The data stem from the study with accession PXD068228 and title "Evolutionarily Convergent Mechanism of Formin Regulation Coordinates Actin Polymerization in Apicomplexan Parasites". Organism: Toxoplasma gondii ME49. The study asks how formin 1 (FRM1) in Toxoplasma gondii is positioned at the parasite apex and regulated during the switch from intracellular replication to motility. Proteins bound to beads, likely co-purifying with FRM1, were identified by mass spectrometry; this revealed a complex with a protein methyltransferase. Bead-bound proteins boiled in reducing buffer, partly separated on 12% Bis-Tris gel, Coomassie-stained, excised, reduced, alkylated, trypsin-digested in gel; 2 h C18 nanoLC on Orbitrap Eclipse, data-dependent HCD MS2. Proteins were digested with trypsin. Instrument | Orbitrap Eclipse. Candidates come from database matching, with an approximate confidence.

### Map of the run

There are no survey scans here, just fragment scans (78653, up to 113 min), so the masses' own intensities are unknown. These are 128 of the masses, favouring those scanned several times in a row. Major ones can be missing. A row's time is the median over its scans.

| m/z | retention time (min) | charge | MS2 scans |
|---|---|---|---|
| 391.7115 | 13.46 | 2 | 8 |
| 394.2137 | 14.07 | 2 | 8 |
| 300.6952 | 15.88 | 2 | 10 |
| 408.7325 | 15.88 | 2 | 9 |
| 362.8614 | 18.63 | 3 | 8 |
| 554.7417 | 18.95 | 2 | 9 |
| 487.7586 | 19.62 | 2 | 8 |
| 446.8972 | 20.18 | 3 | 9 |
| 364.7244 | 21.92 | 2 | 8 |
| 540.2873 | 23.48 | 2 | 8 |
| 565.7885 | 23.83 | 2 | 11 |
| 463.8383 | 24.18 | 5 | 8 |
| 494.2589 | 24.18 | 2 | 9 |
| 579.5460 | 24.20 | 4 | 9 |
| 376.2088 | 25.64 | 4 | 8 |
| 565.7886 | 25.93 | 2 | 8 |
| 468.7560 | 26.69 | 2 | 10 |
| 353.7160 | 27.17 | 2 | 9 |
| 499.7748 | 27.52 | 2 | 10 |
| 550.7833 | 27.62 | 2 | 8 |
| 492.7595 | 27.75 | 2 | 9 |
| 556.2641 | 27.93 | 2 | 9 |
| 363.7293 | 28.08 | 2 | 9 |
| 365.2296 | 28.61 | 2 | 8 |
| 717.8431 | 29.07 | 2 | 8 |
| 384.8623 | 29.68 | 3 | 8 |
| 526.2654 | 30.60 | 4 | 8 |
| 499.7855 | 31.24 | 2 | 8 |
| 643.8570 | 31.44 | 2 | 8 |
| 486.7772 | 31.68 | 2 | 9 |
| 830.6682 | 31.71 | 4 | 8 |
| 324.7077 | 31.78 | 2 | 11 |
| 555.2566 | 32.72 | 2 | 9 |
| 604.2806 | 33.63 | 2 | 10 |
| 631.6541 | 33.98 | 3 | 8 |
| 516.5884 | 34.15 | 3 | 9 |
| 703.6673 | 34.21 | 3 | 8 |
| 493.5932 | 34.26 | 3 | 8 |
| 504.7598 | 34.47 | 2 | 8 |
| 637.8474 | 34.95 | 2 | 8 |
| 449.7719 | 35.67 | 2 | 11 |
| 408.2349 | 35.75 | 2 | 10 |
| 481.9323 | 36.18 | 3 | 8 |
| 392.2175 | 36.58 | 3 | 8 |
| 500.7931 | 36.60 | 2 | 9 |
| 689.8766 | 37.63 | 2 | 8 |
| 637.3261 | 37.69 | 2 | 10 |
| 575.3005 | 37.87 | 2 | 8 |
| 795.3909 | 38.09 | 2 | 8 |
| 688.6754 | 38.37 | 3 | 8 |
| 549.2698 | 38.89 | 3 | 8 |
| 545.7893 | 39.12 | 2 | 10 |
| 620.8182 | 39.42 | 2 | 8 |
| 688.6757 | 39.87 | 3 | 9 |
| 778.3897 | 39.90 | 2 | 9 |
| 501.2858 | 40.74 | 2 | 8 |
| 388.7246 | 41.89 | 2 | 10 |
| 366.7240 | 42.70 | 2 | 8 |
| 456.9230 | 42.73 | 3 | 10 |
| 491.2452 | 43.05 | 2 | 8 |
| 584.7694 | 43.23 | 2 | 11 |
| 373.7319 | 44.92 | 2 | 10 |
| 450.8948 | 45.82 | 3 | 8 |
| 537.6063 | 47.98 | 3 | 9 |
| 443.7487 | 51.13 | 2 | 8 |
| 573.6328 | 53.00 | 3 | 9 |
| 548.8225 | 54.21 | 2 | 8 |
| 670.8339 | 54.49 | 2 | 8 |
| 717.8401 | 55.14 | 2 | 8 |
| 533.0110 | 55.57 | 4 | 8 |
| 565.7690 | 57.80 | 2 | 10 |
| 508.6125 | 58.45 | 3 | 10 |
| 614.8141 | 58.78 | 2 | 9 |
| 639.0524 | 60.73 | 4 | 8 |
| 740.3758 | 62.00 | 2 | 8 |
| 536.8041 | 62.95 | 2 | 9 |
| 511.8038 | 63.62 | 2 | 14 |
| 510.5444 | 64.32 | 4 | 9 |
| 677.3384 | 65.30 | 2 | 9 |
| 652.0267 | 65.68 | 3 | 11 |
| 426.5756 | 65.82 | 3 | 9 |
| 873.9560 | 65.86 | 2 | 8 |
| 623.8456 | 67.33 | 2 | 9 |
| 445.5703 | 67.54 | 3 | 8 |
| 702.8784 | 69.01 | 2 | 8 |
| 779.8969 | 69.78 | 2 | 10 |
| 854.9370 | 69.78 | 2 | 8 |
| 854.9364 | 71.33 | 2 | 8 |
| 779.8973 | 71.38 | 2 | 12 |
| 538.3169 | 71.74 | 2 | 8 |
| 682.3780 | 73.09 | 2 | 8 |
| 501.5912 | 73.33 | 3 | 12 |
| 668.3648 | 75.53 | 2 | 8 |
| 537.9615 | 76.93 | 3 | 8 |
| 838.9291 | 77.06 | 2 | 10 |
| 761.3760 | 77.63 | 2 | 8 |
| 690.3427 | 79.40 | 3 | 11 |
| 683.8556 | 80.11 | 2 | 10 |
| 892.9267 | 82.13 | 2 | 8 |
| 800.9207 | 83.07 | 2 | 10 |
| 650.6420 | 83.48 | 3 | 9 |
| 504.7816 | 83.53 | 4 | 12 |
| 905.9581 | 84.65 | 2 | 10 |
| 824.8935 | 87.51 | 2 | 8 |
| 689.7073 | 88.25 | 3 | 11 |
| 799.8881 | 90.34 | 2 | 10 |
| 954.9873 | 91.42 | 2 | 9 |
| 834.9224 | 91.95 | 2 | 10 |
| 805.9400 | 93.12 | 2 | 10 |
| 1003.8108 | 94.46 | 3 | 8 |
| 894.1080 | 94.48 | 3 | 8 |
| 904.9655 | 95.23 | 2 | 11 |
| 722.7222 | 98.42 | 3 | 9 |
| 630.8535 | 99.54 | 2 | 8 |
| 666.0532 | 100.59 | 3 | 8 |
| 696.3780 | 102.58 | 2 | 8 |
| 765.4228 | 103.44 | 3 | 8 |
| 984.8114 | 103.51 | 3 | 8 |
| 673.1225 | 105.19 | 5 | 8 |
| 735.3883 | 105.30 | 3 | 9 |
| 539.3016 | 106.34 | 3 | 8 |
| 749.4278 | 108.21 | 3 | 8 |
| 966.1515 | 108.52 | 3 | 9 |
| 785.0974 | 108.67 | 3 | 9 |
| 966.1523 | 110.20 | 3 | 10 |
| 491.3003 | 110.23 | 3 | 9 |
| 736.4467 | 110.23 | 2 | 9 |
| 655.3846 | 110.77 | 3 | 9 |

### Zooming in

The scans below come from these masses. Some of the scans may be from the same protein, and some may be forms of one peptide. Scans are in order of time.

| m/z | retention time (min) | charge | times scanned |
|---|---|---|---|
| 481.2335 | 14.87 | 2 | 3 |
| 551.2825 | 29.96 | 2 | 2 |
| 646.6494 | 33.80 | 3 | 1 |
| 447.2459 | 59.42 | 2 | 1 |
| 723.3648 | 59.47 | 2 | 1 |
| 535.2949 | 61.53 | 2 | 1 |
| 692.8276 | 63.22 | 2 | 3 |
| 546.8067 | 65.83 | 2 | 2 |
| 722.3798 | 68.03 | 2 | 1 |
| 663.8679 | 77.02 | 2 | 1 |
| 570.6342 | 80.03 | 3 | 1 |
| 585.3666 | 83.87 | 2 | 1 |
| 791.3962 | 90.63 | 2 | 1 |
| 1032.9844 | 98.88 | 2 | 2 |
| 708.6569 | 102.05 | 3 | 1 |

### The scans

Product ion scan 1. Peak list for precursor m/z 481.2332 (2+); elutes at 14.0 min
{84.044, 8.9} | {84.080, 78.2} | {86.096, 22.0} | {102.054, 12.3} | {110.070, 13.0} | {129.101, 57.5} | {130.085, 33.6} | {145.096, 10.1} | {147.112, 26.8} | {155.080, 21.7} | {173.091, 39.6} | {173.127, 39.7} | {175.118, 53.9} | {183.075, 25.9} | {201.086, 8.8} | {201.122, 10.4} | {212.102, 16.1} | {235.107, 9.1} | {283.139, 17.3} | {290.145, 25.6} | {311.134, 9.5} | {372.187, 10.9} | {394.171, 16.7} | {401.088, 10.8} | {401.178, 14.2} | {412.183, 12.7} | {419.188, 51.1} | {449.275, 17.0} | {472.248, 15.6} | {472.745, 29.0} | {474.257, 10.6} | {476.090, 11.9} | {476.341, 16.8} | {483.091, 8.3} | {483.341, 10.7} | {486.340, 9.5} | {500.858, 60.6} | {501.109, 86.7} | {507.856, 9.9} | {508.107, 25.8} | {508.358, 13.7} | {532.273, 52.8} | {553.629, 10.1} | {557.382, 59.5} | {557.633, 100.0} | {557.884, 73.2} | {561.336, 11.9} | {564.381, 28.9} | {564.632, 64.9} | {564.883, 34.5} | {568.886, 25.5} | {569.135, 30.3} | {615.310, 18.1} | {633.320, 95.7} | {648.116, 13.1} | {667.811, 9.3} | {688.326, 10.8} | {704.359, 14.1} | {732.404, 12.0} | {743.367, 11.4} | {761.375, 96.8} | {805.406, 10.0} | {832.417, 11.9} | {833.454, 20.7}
Putative peptide: EAGATIEDR [near certain, 99%]
Source protein: Uncharacterized protein (TGME49_254300, S8FDG7)
Fragment matches: {"84.044": "imm. E-H2O", "86.096": "imm. L/I", "102.054": "a1", "173.091": "a2", "175.118": "y1", "183.075": "b2-H2O", "201.086": "b2", "290.145": "y2", "311.134": "b4-H2O", "372.187": "y7-H2O++", "401.178": "y3-H2O", "412.183": "b5-H2O", "419.188": "y3", "532.273": "y4", "615.310": "y5-H2O", "633.320": "y5", "704.359": "y6", "743.367": "y7-H2O", "761.375": "y7", "832.417": "y8"}

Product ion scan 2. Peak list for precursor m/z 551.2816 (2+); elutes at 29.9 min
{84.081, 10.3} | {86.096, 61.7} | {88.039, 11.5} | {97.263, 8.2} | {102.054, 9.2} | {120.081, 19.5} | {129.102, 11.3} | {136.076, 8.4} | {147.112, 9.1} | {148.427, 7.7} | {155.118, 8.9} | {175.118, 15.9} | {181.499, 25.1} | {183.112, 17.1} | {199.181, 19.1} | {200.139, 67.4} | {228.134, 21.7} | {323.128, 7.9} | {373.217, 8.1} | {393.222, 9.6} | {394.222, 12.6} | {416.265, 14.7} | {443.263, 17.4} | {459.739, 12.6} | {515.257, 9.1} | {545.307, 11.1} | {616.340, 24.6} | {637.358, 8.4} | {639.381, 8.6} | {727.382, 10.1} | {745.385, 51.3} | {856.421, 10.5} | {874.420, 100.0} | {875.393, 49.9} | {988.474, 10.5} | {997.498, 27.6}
Putative peptide: NLEEAELQR [near certain, 99%]
Source protein: Uncharacterized protein (TGME49_290910, S8GHW9)
Fragment matches: {"86.096": "imm. L/I", "102.054": "imm. E", "175.118": "y1", "200.139": "a2", "228.134": "b2", "416.265": "y3", "545.307": "y4", "616.340": "y5", "727.382": "y6-H2O", "745.385": "y6", "856.421": "y7-H2O", "874.420": "y7"}

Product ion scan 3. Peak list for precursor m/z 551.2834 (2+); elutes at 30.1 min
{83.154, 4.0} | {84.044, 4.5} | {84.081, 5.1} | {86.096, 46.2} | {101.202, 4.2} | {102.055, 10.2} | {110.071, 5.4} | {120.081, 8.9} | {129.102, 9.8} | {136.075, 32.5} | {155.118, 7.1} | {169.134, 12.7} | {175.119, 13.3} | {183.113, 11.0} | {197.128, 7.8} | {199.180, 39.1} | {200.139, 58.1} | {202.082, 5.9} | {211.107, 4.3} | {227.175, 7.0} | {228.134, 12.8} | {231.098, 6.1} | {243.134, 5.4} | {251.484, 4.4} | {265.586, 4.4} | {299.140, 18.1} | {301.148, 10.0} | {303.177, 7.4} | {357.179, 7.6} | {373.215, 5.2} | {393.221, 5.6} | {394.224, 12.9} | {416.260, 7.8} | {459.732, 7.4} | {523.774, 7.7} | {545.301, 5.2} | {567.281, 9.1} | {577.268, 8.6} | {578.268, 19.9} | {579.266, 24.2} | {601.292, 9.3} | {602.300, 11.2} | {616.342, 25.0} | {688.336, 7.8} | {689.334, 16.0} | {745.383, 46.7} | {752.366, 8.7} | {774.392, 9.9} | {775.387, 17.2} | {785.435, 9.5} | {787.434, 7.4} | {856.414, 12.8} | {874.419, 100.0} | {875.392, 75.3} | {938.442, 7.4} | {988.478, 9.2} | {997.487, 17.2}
The same precursor as scan 2 and at about the same time. Recurring here: that scan's b2, y1, y3, y4, y5, y6 and y7.
Putative peptide: NLEEAELQR [near certain, 99%]
Source protein: Uncharacterized protein (TGME49_290910, S8GHW9)
Fragment matches: {"84.044": "imm. E-H2O", "86.096": "imm. L/I", "102.055": "imm. E", "175.119": "y1", "200.139": "a2", "211.107": "b2-NH3", "228.134": "b2", "303.177": "y2", "357.179": "b3", "416.260": "y3", "545.301": "y4", "616.342": "y5", "745.383": "y6", "856.414": "y7-H2O", "874.419": "y7"}

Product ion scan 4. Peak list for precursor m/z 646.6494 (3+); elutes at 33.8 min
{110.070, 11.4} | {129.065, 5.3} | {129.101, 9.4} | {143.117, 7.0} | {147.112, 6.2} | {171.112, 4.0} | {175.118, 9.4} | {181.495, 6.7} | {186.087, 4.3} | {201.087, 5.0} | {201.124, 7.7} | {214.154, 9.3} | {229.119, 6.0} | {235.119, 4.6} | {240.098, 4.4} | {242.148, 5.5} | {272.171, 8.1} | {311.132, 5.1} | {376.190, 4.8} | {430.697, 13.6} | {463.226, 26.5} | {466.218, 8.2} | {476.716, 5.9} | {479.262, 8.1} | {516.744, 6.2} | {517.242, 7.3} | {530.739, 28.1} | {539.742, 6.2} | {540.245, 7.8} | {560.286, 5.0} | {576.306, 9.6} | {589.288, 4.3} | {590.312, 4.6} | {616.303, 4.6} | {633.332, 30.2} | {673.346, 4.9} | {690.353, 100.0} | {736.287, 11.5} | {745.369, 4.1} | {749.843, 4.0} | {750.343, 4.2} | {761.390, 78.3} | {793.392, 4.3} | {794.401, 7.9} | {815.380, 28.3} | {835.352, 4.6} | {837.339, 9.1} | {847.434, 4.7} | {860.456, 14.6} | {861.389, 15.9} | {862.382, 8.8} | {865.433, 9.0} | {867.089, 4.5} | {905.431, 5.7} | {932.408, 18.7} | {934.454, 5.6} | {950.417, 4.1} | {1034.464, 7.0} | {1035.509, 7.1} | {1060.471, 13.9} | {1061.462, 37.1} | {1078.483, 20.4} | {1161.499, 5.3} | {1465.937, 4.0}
Putative peptide: QITPHGEDAEVAGGISNSR [near certain, 99%]
Source protein: Uncharacterized protein (TGME49_290910, S8GHW9)
Fragment matches: {"110.070": "imm. H", "129.065": "internal-AG", "143.117": "internal-VA-CO", "171.112": "internal-VA", "175.118": "y1", "186.087": "internal-AGG", "201.087": "internal-AE", "201.124": "internal-IS", "214.154": "a2", "229.119": "internal-EV", "235.119": "internal-PH", "242.148": "b2", "376.190": "y3", "430.697": "b8-H2O++", "463.226": "y4", "466.218": "b9-H2O++", "530.739": "b10-H2O++", "539.742": "b10++", "540.245": "b10++ isotope", "560.286": "b5-NH3", "576.306": "y5", "589.288": "b11++", "616.303": "y6-NH3", "633.332": "y6", "690.353": "y7", "745.369": "b7-H2O", "749.843": "y15++", "750.343": "y15++ isotope", "761.390": "y8", "860.456": "y9", "861.389": "b8-NH3", "905.431": "y18++", "932.408": "b9-NH3", "1060.471": "b10-H2O", "1061.462": "b10-NH3", "1078.483": "b10"}

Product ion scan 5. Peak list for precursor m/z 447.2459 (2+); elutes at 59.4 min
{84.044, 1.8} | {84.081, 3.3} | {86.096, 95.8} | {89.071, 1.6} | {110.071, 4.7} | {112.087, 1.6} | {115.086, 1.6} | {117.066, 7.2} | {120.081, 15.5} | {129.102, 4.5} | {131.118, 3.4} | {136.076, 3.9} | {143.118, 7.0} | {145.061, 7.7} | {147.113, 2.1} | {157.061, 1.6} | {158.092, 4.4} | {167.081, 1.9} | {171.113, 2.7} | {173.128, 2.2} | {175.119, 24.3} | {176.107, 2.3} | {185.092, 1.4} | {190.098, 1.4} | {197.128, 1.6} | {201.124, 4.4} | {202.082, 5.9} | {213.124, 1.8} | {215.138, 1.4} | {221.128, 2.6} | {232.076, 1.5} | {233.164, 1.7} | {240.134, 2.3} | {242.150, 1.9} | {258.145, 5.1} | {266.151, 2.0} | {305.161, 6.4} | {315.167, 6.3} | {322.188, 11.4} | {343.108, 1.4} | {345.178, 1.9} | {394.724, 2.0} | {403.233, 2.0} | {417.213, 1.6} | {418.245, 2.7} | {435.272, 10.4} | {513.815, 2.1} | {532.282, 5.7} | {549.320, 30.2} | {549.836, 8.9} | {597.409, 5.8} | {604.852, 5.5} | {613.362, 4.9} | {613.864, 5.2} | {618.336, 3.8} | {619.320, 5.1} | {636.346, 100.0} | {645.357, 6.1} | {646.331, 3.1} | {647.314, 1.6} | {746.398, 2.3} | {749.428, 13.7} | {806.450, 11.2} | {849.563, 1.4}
Putative peptide: SGLSNLFR [near certain, 99%]
Source protein: Uncharacterized protein (TGME49_254300, S8FDG7)
Fragment matches: {"86.096": "imm. L/I", "112.087": "imm. R-NH3", "117.066": "a2", "120.081": "imm. F", "143.118": "internal-GL-CO", "145.061": "b2", "158.092": "y1-NH3", "171.113": "internal-GL", "173.128": "internal-LS-CO", "175.119": "y1", "201.124": "internal-LS", "202.082": "internal-SN", "240.134": "b3-H2O", "258.145": "b3", "305.161": "y2-NH3", "315.167": "internal-LSN", "322.188": "y2", "345.178": "b4", "394.724": "y7-H2O++", "418.245": "y3-NH3", "435.272": "y3", "549.320": "y4", "618.336": "y5-H2O", "619.320": "y5-NH3", "636.346": "y5", "749.428": "y6", "806.450": "y7"}

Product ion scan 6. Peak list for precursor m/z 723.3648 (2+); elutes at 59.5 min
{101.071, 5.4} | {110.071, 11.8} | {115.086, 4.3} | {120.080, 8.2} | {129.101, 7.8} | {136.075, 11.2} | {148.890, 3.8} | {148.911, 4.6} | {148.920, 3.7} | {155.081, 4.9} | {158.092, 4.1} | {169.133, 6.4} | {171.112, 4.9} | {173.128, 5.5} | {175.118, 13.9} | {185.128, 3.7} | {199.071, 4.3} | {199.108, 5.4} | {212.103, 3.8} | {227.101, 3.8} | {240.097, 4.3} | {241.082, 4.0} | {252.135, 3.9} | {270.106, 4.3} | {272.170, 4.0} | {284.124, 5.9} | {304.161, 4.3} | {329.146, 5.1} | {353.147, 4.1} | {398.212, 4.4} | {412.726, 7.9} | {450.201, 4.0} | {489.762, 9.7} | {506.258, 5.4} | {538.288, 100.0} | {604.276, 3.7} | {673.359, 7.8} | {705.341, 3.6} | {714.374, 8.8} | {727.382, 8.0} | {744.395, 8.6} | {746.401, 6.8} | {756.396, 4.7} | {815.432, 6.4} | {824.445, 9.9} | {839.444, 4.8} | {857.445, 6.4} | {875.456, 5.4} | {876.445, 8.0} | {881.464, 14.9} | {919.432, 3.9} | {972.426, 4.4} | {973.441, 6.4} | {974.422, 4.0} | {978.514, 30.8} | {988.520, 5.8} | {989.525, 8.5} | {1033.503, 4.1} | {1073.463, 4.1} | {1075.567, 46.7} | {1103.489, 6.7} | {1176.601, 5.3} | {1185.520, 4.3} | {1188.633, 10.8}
Putative peptide: DGPTPPGPPGPFPGR [near certain, 99%]
Source protein: Tyrosine specific protein phosphatases domain-containing protein (TGME49_305790, S8F1R5)
Fragment matches: {"120.080": "imm. F", "155.081": "internal-GP", "158.092": "y1-NH3", "171.112": "internal-PT-CO", "175.118": "y1", "199.108": "internal-PT", "252.135": "internal-PPG", "270.106": "b3", "353.147": "b4-H2O", "412.726": "y8++", "450.201": "b5-H2O", "489.762": "y10++", "538.288": "y11++", "604.276": "b7-H2O", "727.382": "y7", "824.445": "y8", "881.464": "y9", "978.514": "y10", "1075.567": "y11", "1176.601": "y12"}

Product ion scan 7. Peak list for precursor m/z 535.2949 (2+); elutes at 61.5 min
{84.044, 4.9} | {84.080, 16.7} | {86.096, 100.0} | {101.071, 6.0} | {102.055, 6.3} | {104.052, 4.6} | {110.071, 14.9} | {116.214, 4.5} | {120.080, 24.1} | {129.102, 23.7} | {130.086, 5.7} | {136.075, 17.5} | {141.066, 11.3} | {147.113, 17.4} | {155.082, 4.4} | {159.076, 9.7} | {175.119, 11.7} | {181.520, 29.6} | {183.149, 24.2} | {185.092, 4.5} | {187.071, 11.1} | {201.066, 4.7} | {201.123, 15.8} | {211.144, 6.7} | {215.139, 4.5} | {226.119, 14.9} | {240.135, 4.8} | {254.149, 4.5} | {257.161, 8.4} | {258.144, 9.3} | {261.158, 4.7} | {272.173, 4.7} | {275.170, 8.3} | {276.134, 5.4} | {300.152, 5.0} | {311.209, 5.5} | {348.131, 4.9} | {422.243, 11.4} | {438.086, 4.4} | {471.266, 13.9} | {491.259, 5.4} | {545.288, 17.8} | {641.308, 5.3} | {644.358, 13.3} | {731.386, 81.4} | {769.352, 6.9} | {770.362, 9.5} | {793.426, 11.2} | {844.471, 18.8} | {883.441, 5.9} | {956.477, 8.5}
Putative peptide: AGPLSVC(cam)LPR [near certain, 99%]
Source protein: Uncharacterized protein (TGME49_290910, S8GHW9)
Fragment matches: {"86.096": "imm. L/I", "101.071": "a2", "155.082": "internal-GP", "175.119": "y1", "183.149": "internal-PL-CO", "201.123": "internal-LS", "211.144": "internal-PL", "226.119": "b3", "272.173": "y2", "471.266": "y8++", "491.259": "y9-NH3++", "545.288": "y4", "644.358": "y5", "731.386": "y6", "844.471": "y7"}

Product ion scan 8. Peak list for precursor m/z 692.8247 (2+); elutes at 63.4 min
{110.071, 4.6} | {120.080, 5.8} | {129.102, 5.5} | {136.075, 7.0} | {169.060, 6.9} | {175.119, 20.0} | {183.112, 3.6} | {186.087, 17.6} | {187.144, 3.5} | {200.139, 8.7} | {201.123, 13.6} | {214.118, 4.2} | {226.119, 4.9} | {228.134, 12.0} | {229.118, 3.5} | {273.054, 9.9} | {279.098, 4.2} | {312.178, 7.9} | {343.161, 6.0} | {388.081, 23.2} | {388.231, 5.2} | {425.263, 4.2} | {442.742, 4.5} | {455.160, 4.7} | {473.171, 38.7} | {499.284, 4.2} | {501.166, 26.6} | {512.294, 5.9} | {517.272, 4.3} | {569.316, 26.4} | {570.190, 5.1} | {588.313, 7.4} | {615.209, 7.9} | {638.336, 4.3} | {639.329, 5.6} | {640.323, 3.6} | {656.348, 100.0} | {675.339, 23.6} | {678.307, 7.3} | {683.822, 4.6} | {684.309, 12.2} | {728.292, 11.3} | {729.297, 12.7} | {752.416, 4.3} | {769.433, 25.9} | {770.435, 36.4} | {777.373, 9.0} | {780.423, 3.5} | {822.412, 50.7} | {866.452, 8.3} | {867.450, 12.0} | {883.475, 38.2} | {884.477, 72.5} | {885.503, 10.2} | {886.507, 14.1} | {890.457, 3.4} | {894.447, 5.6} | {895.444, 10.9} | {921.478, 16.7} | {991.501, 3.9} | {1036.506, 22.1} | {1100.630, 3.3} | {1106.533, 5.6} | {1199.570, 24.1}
Putative peptide: GQYDVFSAEVGGR [very likely, 90%]
Source protein: Uncharacterized protein (TGME49_254300, S8FDG7)
Fragment matches: {"120.080": "imm. F", "136.075": "imm. Y", "169.060": "b2-NH3", "175.119": "y1", "186.087": "b2", "214.118": "internal-VGG", "343.161": "internal-EVGG", "388.231": "y4", "517.272": "y5", "588.313": "y6", "675.339": "y7", "683.822": "precursor-H2O++", "684.309": "precursor-NH3++", "822.412": "y8", "921.478": "y9", "1036.506": "y10", "1199.570": "y11"}

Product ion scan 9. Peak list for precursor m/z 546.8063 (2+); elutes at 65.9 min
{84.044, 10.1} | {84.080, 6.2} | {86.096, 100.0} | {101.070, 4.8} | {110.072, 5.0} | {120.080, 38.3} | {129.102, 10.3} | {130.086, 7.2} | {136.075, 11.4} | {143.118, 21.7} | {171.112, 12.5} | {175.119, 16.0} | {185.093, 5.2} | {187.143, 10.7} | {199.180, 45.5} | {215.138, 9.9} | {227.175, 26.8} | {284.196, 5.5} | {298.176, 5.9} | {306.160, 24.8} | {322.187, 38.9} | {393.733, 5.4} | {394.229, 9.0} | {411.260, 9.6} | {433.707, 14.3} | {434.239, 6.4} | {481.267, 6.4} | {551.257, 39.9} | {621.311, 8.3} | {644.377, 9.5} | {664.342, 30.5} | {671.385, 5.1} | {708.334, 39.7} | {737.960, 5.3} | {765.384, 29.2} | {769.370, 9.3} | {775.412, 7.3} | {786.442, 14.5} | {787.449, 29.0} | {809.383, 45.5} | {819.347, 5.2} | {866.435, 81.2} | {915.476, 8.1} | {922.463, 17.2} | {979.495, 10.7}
Putative peptide: LLTTLGGDFR [near certain, 99%]
Source protein: Uncharacterized protein (TGME49_290910, S8GHW9)
Fragment matches: {"86.096": "imm. L/I", "120.080": "imm. F", "143.118": "internal-LG-CO", "171.112": "internal-LG", "175.119": "y1", "187.143": "internal-LT-CO", "199.180": "a2", "215.138": "internal-LT", "227.175": "b2", "322.187": "y2", "411.260": "b4-H2O", "551.257": "y5", "664.342": "y6", "765.384": "y7", "866.435": "y8"}

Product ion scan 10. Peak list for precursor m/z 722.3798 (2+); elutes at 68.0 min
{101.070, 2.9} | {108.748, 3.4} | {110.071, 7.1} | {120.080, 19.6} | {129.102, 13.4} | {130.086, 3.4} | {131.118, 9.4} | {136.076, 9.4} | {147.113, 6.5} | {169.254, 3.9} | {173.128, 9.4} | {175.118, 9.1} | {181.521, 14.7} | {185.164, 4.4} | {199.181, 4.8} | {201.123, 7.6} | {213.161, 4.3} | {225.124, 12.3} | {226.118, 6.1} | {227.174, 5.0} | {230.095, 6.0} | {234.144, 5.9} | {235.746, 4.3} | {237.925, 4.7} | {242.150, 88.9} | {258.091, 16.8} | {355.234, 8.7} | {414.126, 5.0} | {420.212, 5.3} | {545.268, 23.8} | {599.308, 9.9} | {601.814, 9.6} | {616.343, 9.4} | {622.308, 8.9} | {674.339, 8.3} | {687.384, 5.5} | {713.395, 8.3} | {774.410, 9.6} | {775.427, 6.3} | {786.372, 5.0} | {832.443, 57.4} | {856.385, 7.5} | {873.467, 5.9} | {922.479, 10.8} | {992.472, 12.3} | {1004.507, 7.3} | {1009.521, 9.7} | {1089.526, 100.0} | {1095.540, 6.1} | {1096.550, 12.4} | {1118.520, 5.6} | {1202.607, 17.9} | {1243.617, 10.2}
Putative peptide: LQLPC(cam)PLTTGESK [near certain, 99%]
Source protein: Uncharacterized protein (TGME49_254300, S8FDG7)
Fragment matches: {"101.070": "imm. Q", "129.102": "y1-H2O", "130.086": "y1-NH3", "147.113": "y1", "225.124": "b2-NH3", "230.095": "internal-PC(cam)-CO", "234.144": "y2", "242.150": "b2", "258.091": "internal-PC(cam)", "355.234": "b3", "420.212": "y4", "545.268": "y10++", "599.308": "internal-PLTTGE", "601.814": "y11++", "622.308": "y6", "832.443": "y8", "992.472": "y9", "1089.526": "y10", "1202.607": "y11"}

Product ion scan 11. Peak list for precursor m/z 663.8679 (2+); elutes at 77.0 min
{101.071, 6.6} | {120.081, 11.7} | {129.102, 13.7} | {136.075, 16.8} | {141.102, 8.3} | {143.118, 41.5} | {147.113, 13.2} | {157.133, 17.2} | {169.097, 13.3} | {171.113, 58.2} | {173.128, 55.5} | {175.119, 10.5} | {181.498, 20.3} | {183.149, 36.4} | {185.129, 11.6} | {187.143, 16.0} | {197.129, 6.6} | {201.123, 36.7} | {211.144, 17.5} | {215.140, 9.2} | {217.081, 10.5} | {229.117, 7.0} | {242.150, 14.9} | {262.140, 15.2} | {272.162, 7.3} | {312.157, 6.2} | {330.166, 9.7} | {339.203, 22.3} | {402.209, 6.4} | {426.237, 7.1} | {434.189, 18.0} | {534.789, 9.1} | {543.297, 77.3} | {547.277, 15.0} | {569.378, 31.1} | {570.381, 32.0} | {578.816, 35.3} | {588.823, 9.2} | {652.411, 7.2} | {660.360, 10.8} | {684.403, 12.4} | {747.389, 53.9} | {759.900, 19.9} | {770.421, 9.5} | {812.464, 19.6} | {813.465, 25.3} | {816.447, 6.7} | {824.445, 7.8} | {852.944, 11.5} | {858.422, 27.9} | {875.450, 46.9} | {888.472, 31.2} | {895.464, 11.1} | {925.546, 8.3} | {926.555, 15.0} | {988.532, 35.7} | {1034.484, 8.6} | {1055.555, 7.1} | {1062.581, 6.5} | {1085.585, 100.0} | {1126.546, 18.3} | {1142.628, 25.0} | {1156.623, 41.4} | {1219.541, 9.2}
Putative peptide: AVAPIQSLLGDDK [near certain, 99%]
Source protein: Uncharacterized protein (TGME49_254300, S8FDG7)
Fragment matches: {"101.071": "imm. Q", "129.102": "y1-H2O", "141.102": "internal-AP-CO", "143.118": "a2", "147.113": "y1", "169.097": "internal-AP", "171.113": "b2", "173.128": "internal-SL-CO", "183.149": "internal-PI-CO", "201.123": "internal-SL", "211.144": "internal-PI", "242.150": "b3", "262.140": "y2", "339.203": "b4", "426.237": "internal-PIQS", "434.189": "y4", "534.789": "y10-NH3++", "543.297": "y10++", "547.277": "y5", "578.816": "y11++", "660.360": "y6", "747.389": "y7", "858.422": "y8-NH3", "875.450": "y8", "988.532": "y9", "1085.585": "y10", "1156.623": "y11"}

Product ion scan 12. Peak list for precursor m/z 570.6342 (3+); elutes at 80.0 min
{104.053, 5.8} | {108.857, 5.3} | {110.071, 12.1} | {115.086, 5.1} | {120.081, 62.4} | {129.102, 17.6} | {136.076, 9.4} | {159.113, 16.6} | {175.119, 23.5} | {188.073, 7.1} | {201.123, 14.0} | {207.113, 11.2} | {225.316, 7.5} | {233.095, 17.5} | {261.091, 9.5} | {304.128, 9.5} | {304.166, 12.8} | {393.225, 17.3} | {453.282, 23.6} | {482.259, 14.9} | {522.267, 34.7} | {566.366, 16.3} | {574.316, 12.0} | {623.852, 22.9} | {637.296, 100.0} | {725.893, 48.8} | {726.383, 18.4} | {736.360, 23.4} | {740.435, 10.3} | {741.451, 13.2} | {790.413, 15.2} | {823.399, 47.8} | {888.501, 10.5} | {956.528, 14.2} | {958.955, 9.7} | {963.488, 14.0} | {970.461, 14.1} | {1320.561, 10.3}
Putative peptide: KGGPLLSSFSVDEFAR [near certain, 99%]
Source protein: Uncharacterized protein (TGME49_254300, S8FDG7)
Fragment matches: {"120.081": "imm. F", "175.119": "y1", "201.123": "internal-LS", "393.225": "y3", "453.282": "b5", "522.267": "y4", "566.366": "b6", "637.296": "y5", "736.360": "y6", "740.435": "b8", "823.399": "y7", "956.528": "b10-H2O", "970.461": "y8"}

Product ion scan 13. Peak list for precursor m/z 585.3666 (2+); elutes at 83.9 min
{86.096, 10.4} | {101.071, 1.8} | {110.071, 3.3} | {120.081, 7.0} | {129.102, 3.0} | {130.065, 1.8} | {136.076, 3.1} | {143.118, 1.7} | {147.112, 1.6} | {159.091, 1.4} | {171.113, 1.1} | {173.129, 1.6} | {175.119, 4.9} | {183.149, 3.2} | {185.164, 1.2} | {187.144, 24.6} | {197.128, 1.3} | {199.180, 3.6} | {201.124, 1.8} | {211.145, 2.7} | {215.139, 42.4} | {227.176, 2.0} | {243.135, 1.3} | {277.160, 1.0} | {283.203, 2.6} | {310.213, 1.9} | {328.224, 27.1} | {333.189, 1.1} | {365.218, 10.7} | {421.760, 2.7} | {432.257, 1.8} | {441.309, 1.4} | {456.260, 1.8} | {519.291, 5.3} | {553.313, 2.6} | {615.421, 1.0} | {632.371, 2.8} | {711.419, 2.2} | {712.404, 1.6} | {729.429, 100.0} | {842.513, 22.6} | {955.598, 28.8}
Putative peptide: TLLLPLSVGTR [near certain, 99%]
Source protein: Uncharacterized protein (TGME49_290910, S8GHW9)
Fragment matches: {"86.096": "imm. L/I", "173.129": "internal-LS-CO", "175.119": "y1", "183.149": "internal-LP-CO", "187.144": "a2", "197.128": "b2-H2O", "199.180": "internal-LL-CO", "201.124": "internal-LS", "211.145": "internal-LP", "215.139": "b2", "227.176": "internal-LL", "310.213": "b3-H2O", "328.224": "b3", "333.189": "y3", "365.218": "y7++", "421.760": "y8++", "432.257": "y4", "441.309": "b4", "519.291": "y5", "632.371": "y6", "711.419": "y7-H2O", "712.404": "y7-NH3", "729.429": "y7", "842.513": "y8", "955.598": "y9"}

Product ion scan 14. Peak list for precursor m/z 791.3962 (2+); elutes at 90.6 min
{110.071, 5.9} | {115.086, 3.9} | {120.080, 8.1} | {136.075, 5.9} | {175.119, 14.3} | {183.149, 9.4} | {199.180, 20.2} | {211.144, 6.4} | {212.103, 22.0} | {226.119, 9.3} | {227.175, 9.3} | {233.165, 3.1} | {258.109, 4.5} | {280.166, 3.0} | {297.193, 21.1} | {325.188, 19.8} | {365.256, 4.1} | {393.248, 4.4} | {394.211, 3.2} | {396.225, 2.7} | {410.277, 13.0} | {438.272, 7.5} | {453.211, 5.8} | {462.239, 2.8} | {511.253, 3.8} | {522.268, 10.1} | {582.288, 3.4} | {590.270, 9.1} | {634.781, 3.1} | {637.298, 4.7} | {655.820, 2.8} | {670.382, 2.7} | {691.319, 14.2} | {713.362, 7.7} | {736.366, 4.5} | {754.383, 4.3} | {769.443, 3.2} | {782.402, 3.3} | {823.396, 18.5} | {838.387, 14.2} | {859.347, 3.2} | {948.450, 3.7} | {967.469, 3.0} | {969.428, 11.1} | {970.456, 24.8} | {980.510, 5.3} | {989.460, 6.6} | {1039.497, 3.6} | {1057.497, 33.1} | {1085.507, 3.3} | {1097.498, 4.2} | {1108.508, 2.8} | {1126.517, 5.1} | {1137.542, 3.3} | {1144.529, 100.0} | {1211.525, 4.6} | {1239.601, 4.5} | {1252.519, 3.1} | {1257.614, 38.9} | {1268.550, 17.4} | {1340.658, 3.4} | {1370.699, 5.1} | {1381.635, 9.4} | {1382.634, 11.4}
Relative to scan 12, the neutral mass is about 128.10 Da lighter. Recurring here: that scan's y1, y4, y5, y6, y7 and y8. Shifted by that mass: scan 12's b5 to 325.188 (b4 here), b6 to 438.272 (b5 here).
Putative peptide: GGPLLSSFSVDEFAR [near certain, 99%]
Source protein: Uncharacterized protein (TGME49_254300, S8FDG7)
Fragment matches: {"120.080": "imm. F", "175.119": "y1", "183.149": "internal-PL-CO", "199.180": "internal-LL-CO", "211.144": "internal-PL", "212.103": "b3", "227.175": "internal-LL", "297.193": "a4", "325.188": "b4", "410.277": "a5", "438.272": "b5", "522.268": "y4", "637.298": "y5", "736.366": "y6", "754.383": "y14-NH3++", "782.402": "precursor-H2O++", "823.396": "y7", "970.456": "y8", "1057.497": "y9", "1126.517": "y10-H2O", "1144.529": "y10", "1239.601": "y11-H2O", "1257.614": "y11", "1370.699": "y12"}

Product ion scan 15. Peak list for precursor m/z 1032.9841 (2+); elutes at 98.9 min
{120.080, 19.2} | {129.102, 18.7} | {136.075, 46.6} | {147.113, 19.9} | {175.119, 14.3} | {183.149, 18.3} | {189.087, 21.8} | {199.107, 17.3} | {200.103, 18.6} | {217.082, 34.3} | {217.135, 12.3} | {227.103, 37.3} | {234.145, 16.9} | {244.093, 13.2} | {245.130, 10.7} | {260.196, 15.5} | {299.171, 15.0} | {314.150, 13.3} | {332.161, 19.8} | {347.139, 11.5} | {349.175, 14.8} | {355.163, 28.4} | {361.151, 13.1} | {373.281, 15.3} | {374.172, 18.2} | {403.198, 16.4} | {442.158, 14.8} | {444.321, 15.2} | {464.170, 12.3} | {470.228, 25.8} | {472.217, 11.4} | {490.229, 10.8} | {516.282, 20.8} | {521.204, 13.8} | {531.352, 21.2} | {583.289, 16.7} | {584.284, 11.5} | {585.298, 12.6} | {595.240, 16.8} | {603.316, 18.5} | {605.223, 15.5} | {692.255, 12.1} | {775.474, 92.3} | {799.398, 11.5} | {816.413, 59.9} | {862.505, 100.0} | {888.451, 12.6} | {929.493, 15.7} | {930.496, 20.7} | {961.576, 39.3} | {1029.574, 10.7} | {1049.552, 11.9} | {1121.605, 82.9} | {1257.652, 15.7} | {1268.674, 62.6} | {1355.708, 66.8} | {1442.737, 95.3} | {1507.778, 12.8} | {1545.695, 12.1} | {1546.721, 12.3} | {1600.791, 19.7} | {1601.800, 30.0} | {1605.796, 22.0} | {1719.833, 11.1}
Putative peptide: SEEGGYSSFC(cam)VSPFSALIK [near certain, 99%]
Source protein: Uncharacterized protein (TGME49_254300, S8FDG7)
Fragment matches: {"120.080": "imm. F", "129.102": "y1-H2O", "136.075": "imm. Y", "147.113": "y1", "189.087": "a2", "217.082": "b2", "217.135": "internal-PF-CO", "244.093": "internal-EGG", "245.130": "internal-PF", "260.196": "y2", "314.150": "internal-SPF-H2O", "332.161": "internal-SPF", "347.139": "internal-C(cam)VS", "373.281": "y3", "403.198": "internal-PFSA", "442.158": "b5-H2O", "444.321": "y4", "516.282": "internal-PFSAL", "531.352": "y5", "605.223": "b6-H2O", "692.255": "b7-H2O", "775.474": "y7", "862.505": "y8", "961.576": "y9", "1121.605": "y10", "1268.674": "y11", "1355.708": "y12", "1442.737": "y13", "1605.796": "y14", "1719.833": "y16"}

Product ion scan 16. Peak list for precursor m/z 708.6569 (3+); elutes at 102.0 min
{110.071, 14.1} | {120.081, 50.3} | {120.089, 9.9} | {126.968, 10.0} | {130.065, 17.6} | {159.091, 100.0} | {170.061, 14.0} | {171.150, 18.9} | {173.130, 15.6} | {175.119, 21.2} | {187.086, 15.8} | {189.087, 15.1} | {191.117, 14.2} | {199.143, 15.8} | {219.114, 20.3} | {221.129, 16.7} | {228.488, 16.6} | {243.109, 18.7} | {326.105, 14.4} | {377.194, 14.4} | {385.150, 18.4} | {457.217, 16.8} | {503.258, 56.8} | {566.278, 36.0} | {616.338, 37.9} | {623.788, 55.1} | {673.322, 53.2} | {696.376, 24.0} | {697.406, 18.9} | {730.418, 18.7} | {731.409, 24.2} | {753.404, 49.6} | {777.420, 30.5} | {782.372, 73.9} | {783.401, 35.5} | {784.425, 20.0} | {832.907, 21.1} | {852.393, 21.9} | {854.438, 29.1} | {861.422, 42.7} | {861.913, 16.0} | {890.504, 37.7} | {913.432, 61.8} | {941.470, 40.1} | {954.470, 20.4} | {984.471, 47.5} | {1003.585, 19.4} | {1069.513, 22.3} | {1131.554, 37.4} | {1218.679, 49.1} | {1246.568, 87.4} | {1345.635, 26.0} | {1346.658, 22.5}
Putative peptide: ESWGTFAVDFAC(cam)HIAQER [near certain, 99%]
Source protein: Uncharacterized protein (TGME49_254300, S8FDG7)
Fragment matches: {"110.071": "imm. H", "120.081": "imm. F", "159.091": "imm. W", "175.119": "y1", "189.087": "a2", "191.117": "internal-FA-CO", "219.114": "internal-FA", "385.150": "b3-H2O", "457.217": "y7++", "503.258": "y4", "566.278": "y9++", "616.338": "y5", "623.788": "y10++", "673.322": "y11++", "753.404": "y6", "782.372": "y13++", "832.907": "y14++", "852.393": "y15-H2O++", "861.422": "y15++", "913.432": "y7", "984.471": "y8", "1131.554": "y9", "1246.568": "y10", "1345.635": "y11"}
Probably mixed in: VVSQLLTLMDGLK (2+, m/z 708.91): b2 199.143, y7 777.420, y8 890.504, y9 1003.585, y11 1218.679

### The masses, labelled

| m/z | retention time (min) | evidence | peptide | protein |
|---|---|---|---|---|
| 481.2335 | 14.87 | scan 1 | EAGATIEDR | Uncharacterized protein (S8FDG7) |
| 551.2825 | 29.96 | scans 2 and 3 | NLEEAELQR | Uncharacterized protein (S8GHW9) |
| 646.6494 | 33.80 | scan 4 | QITPHGEDAEVAGGISNSR | Uncharacterized protein (S8GHW9) |
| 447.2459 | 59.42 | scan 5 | SGLSNLFR | Uncharacterized protein (S8FDG7) |
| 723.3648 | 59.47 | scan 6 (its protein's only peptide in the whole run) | DGPTPPGPPGPFPGR | Tyrosine specific protein phosphatases domain-containing protein (S8F1R5) (rests on one peptide) |
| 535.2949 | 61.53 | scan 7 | AGPLSVC(cam)LPR | Uncharacterized protein (S8GHW9) |
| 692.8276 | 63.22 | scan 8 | GQYDVFSAEVGGR | Uncharacterized protein (S8FDG7) |
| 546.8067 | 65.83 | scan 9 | LLTTLGGDFR | Uncharacterized protein (S8GHW9) |
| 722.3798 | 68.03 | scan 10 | LQLPC(cam)PLTTGESK | Uncharacterized protein (S8FDG7) |
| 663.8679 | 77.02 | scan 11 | AVAPIQSLLGDDK | Uncharacterized protein (S8FDG7) |
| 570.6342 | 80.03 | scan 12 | KGGPLLSSFSVDEFAR | Uncharacterized protein (S8FDG7) |
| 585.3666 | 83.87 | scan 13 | TLLLPLSVGTR | Uncharacterized protein (S8GHW9) |
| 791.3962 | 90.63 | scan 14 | GGPLLSSFSVDEFAR | Uncharacterized protein (S8FDG7) |
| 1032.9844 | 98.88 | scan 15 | SEEGGYSSFC(cam)VSPFSALIK | Uncharacterized protein (S8FDG7) |
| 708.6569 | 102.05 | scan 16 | ESWGTFAVDFAC(cam)HIAQER | Uncharacterized protein (S8FDG7) |

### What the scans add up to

- Scans 1, 5, 8, 10, 11, 12, 14, 15 and 16: 9 peptides of Uncharacterized protein (TGME49_254300, S8FDG7). These scans cover residues 1464-1476, 1488-1496, 1528-1546, 1561-1578, 1586-1601, 1624-1631, 1737-1749 and 1757-1769 of its 1776 residues.
- Scans 2, 3, 4, 7, 9 and 13: 5 peptides of Uncharacterized protein (TGME49_290910, S8GHW9). These scans cover residues 179-188, 228-246, 302-312, 701-709 and 713-722 of its 961 residues.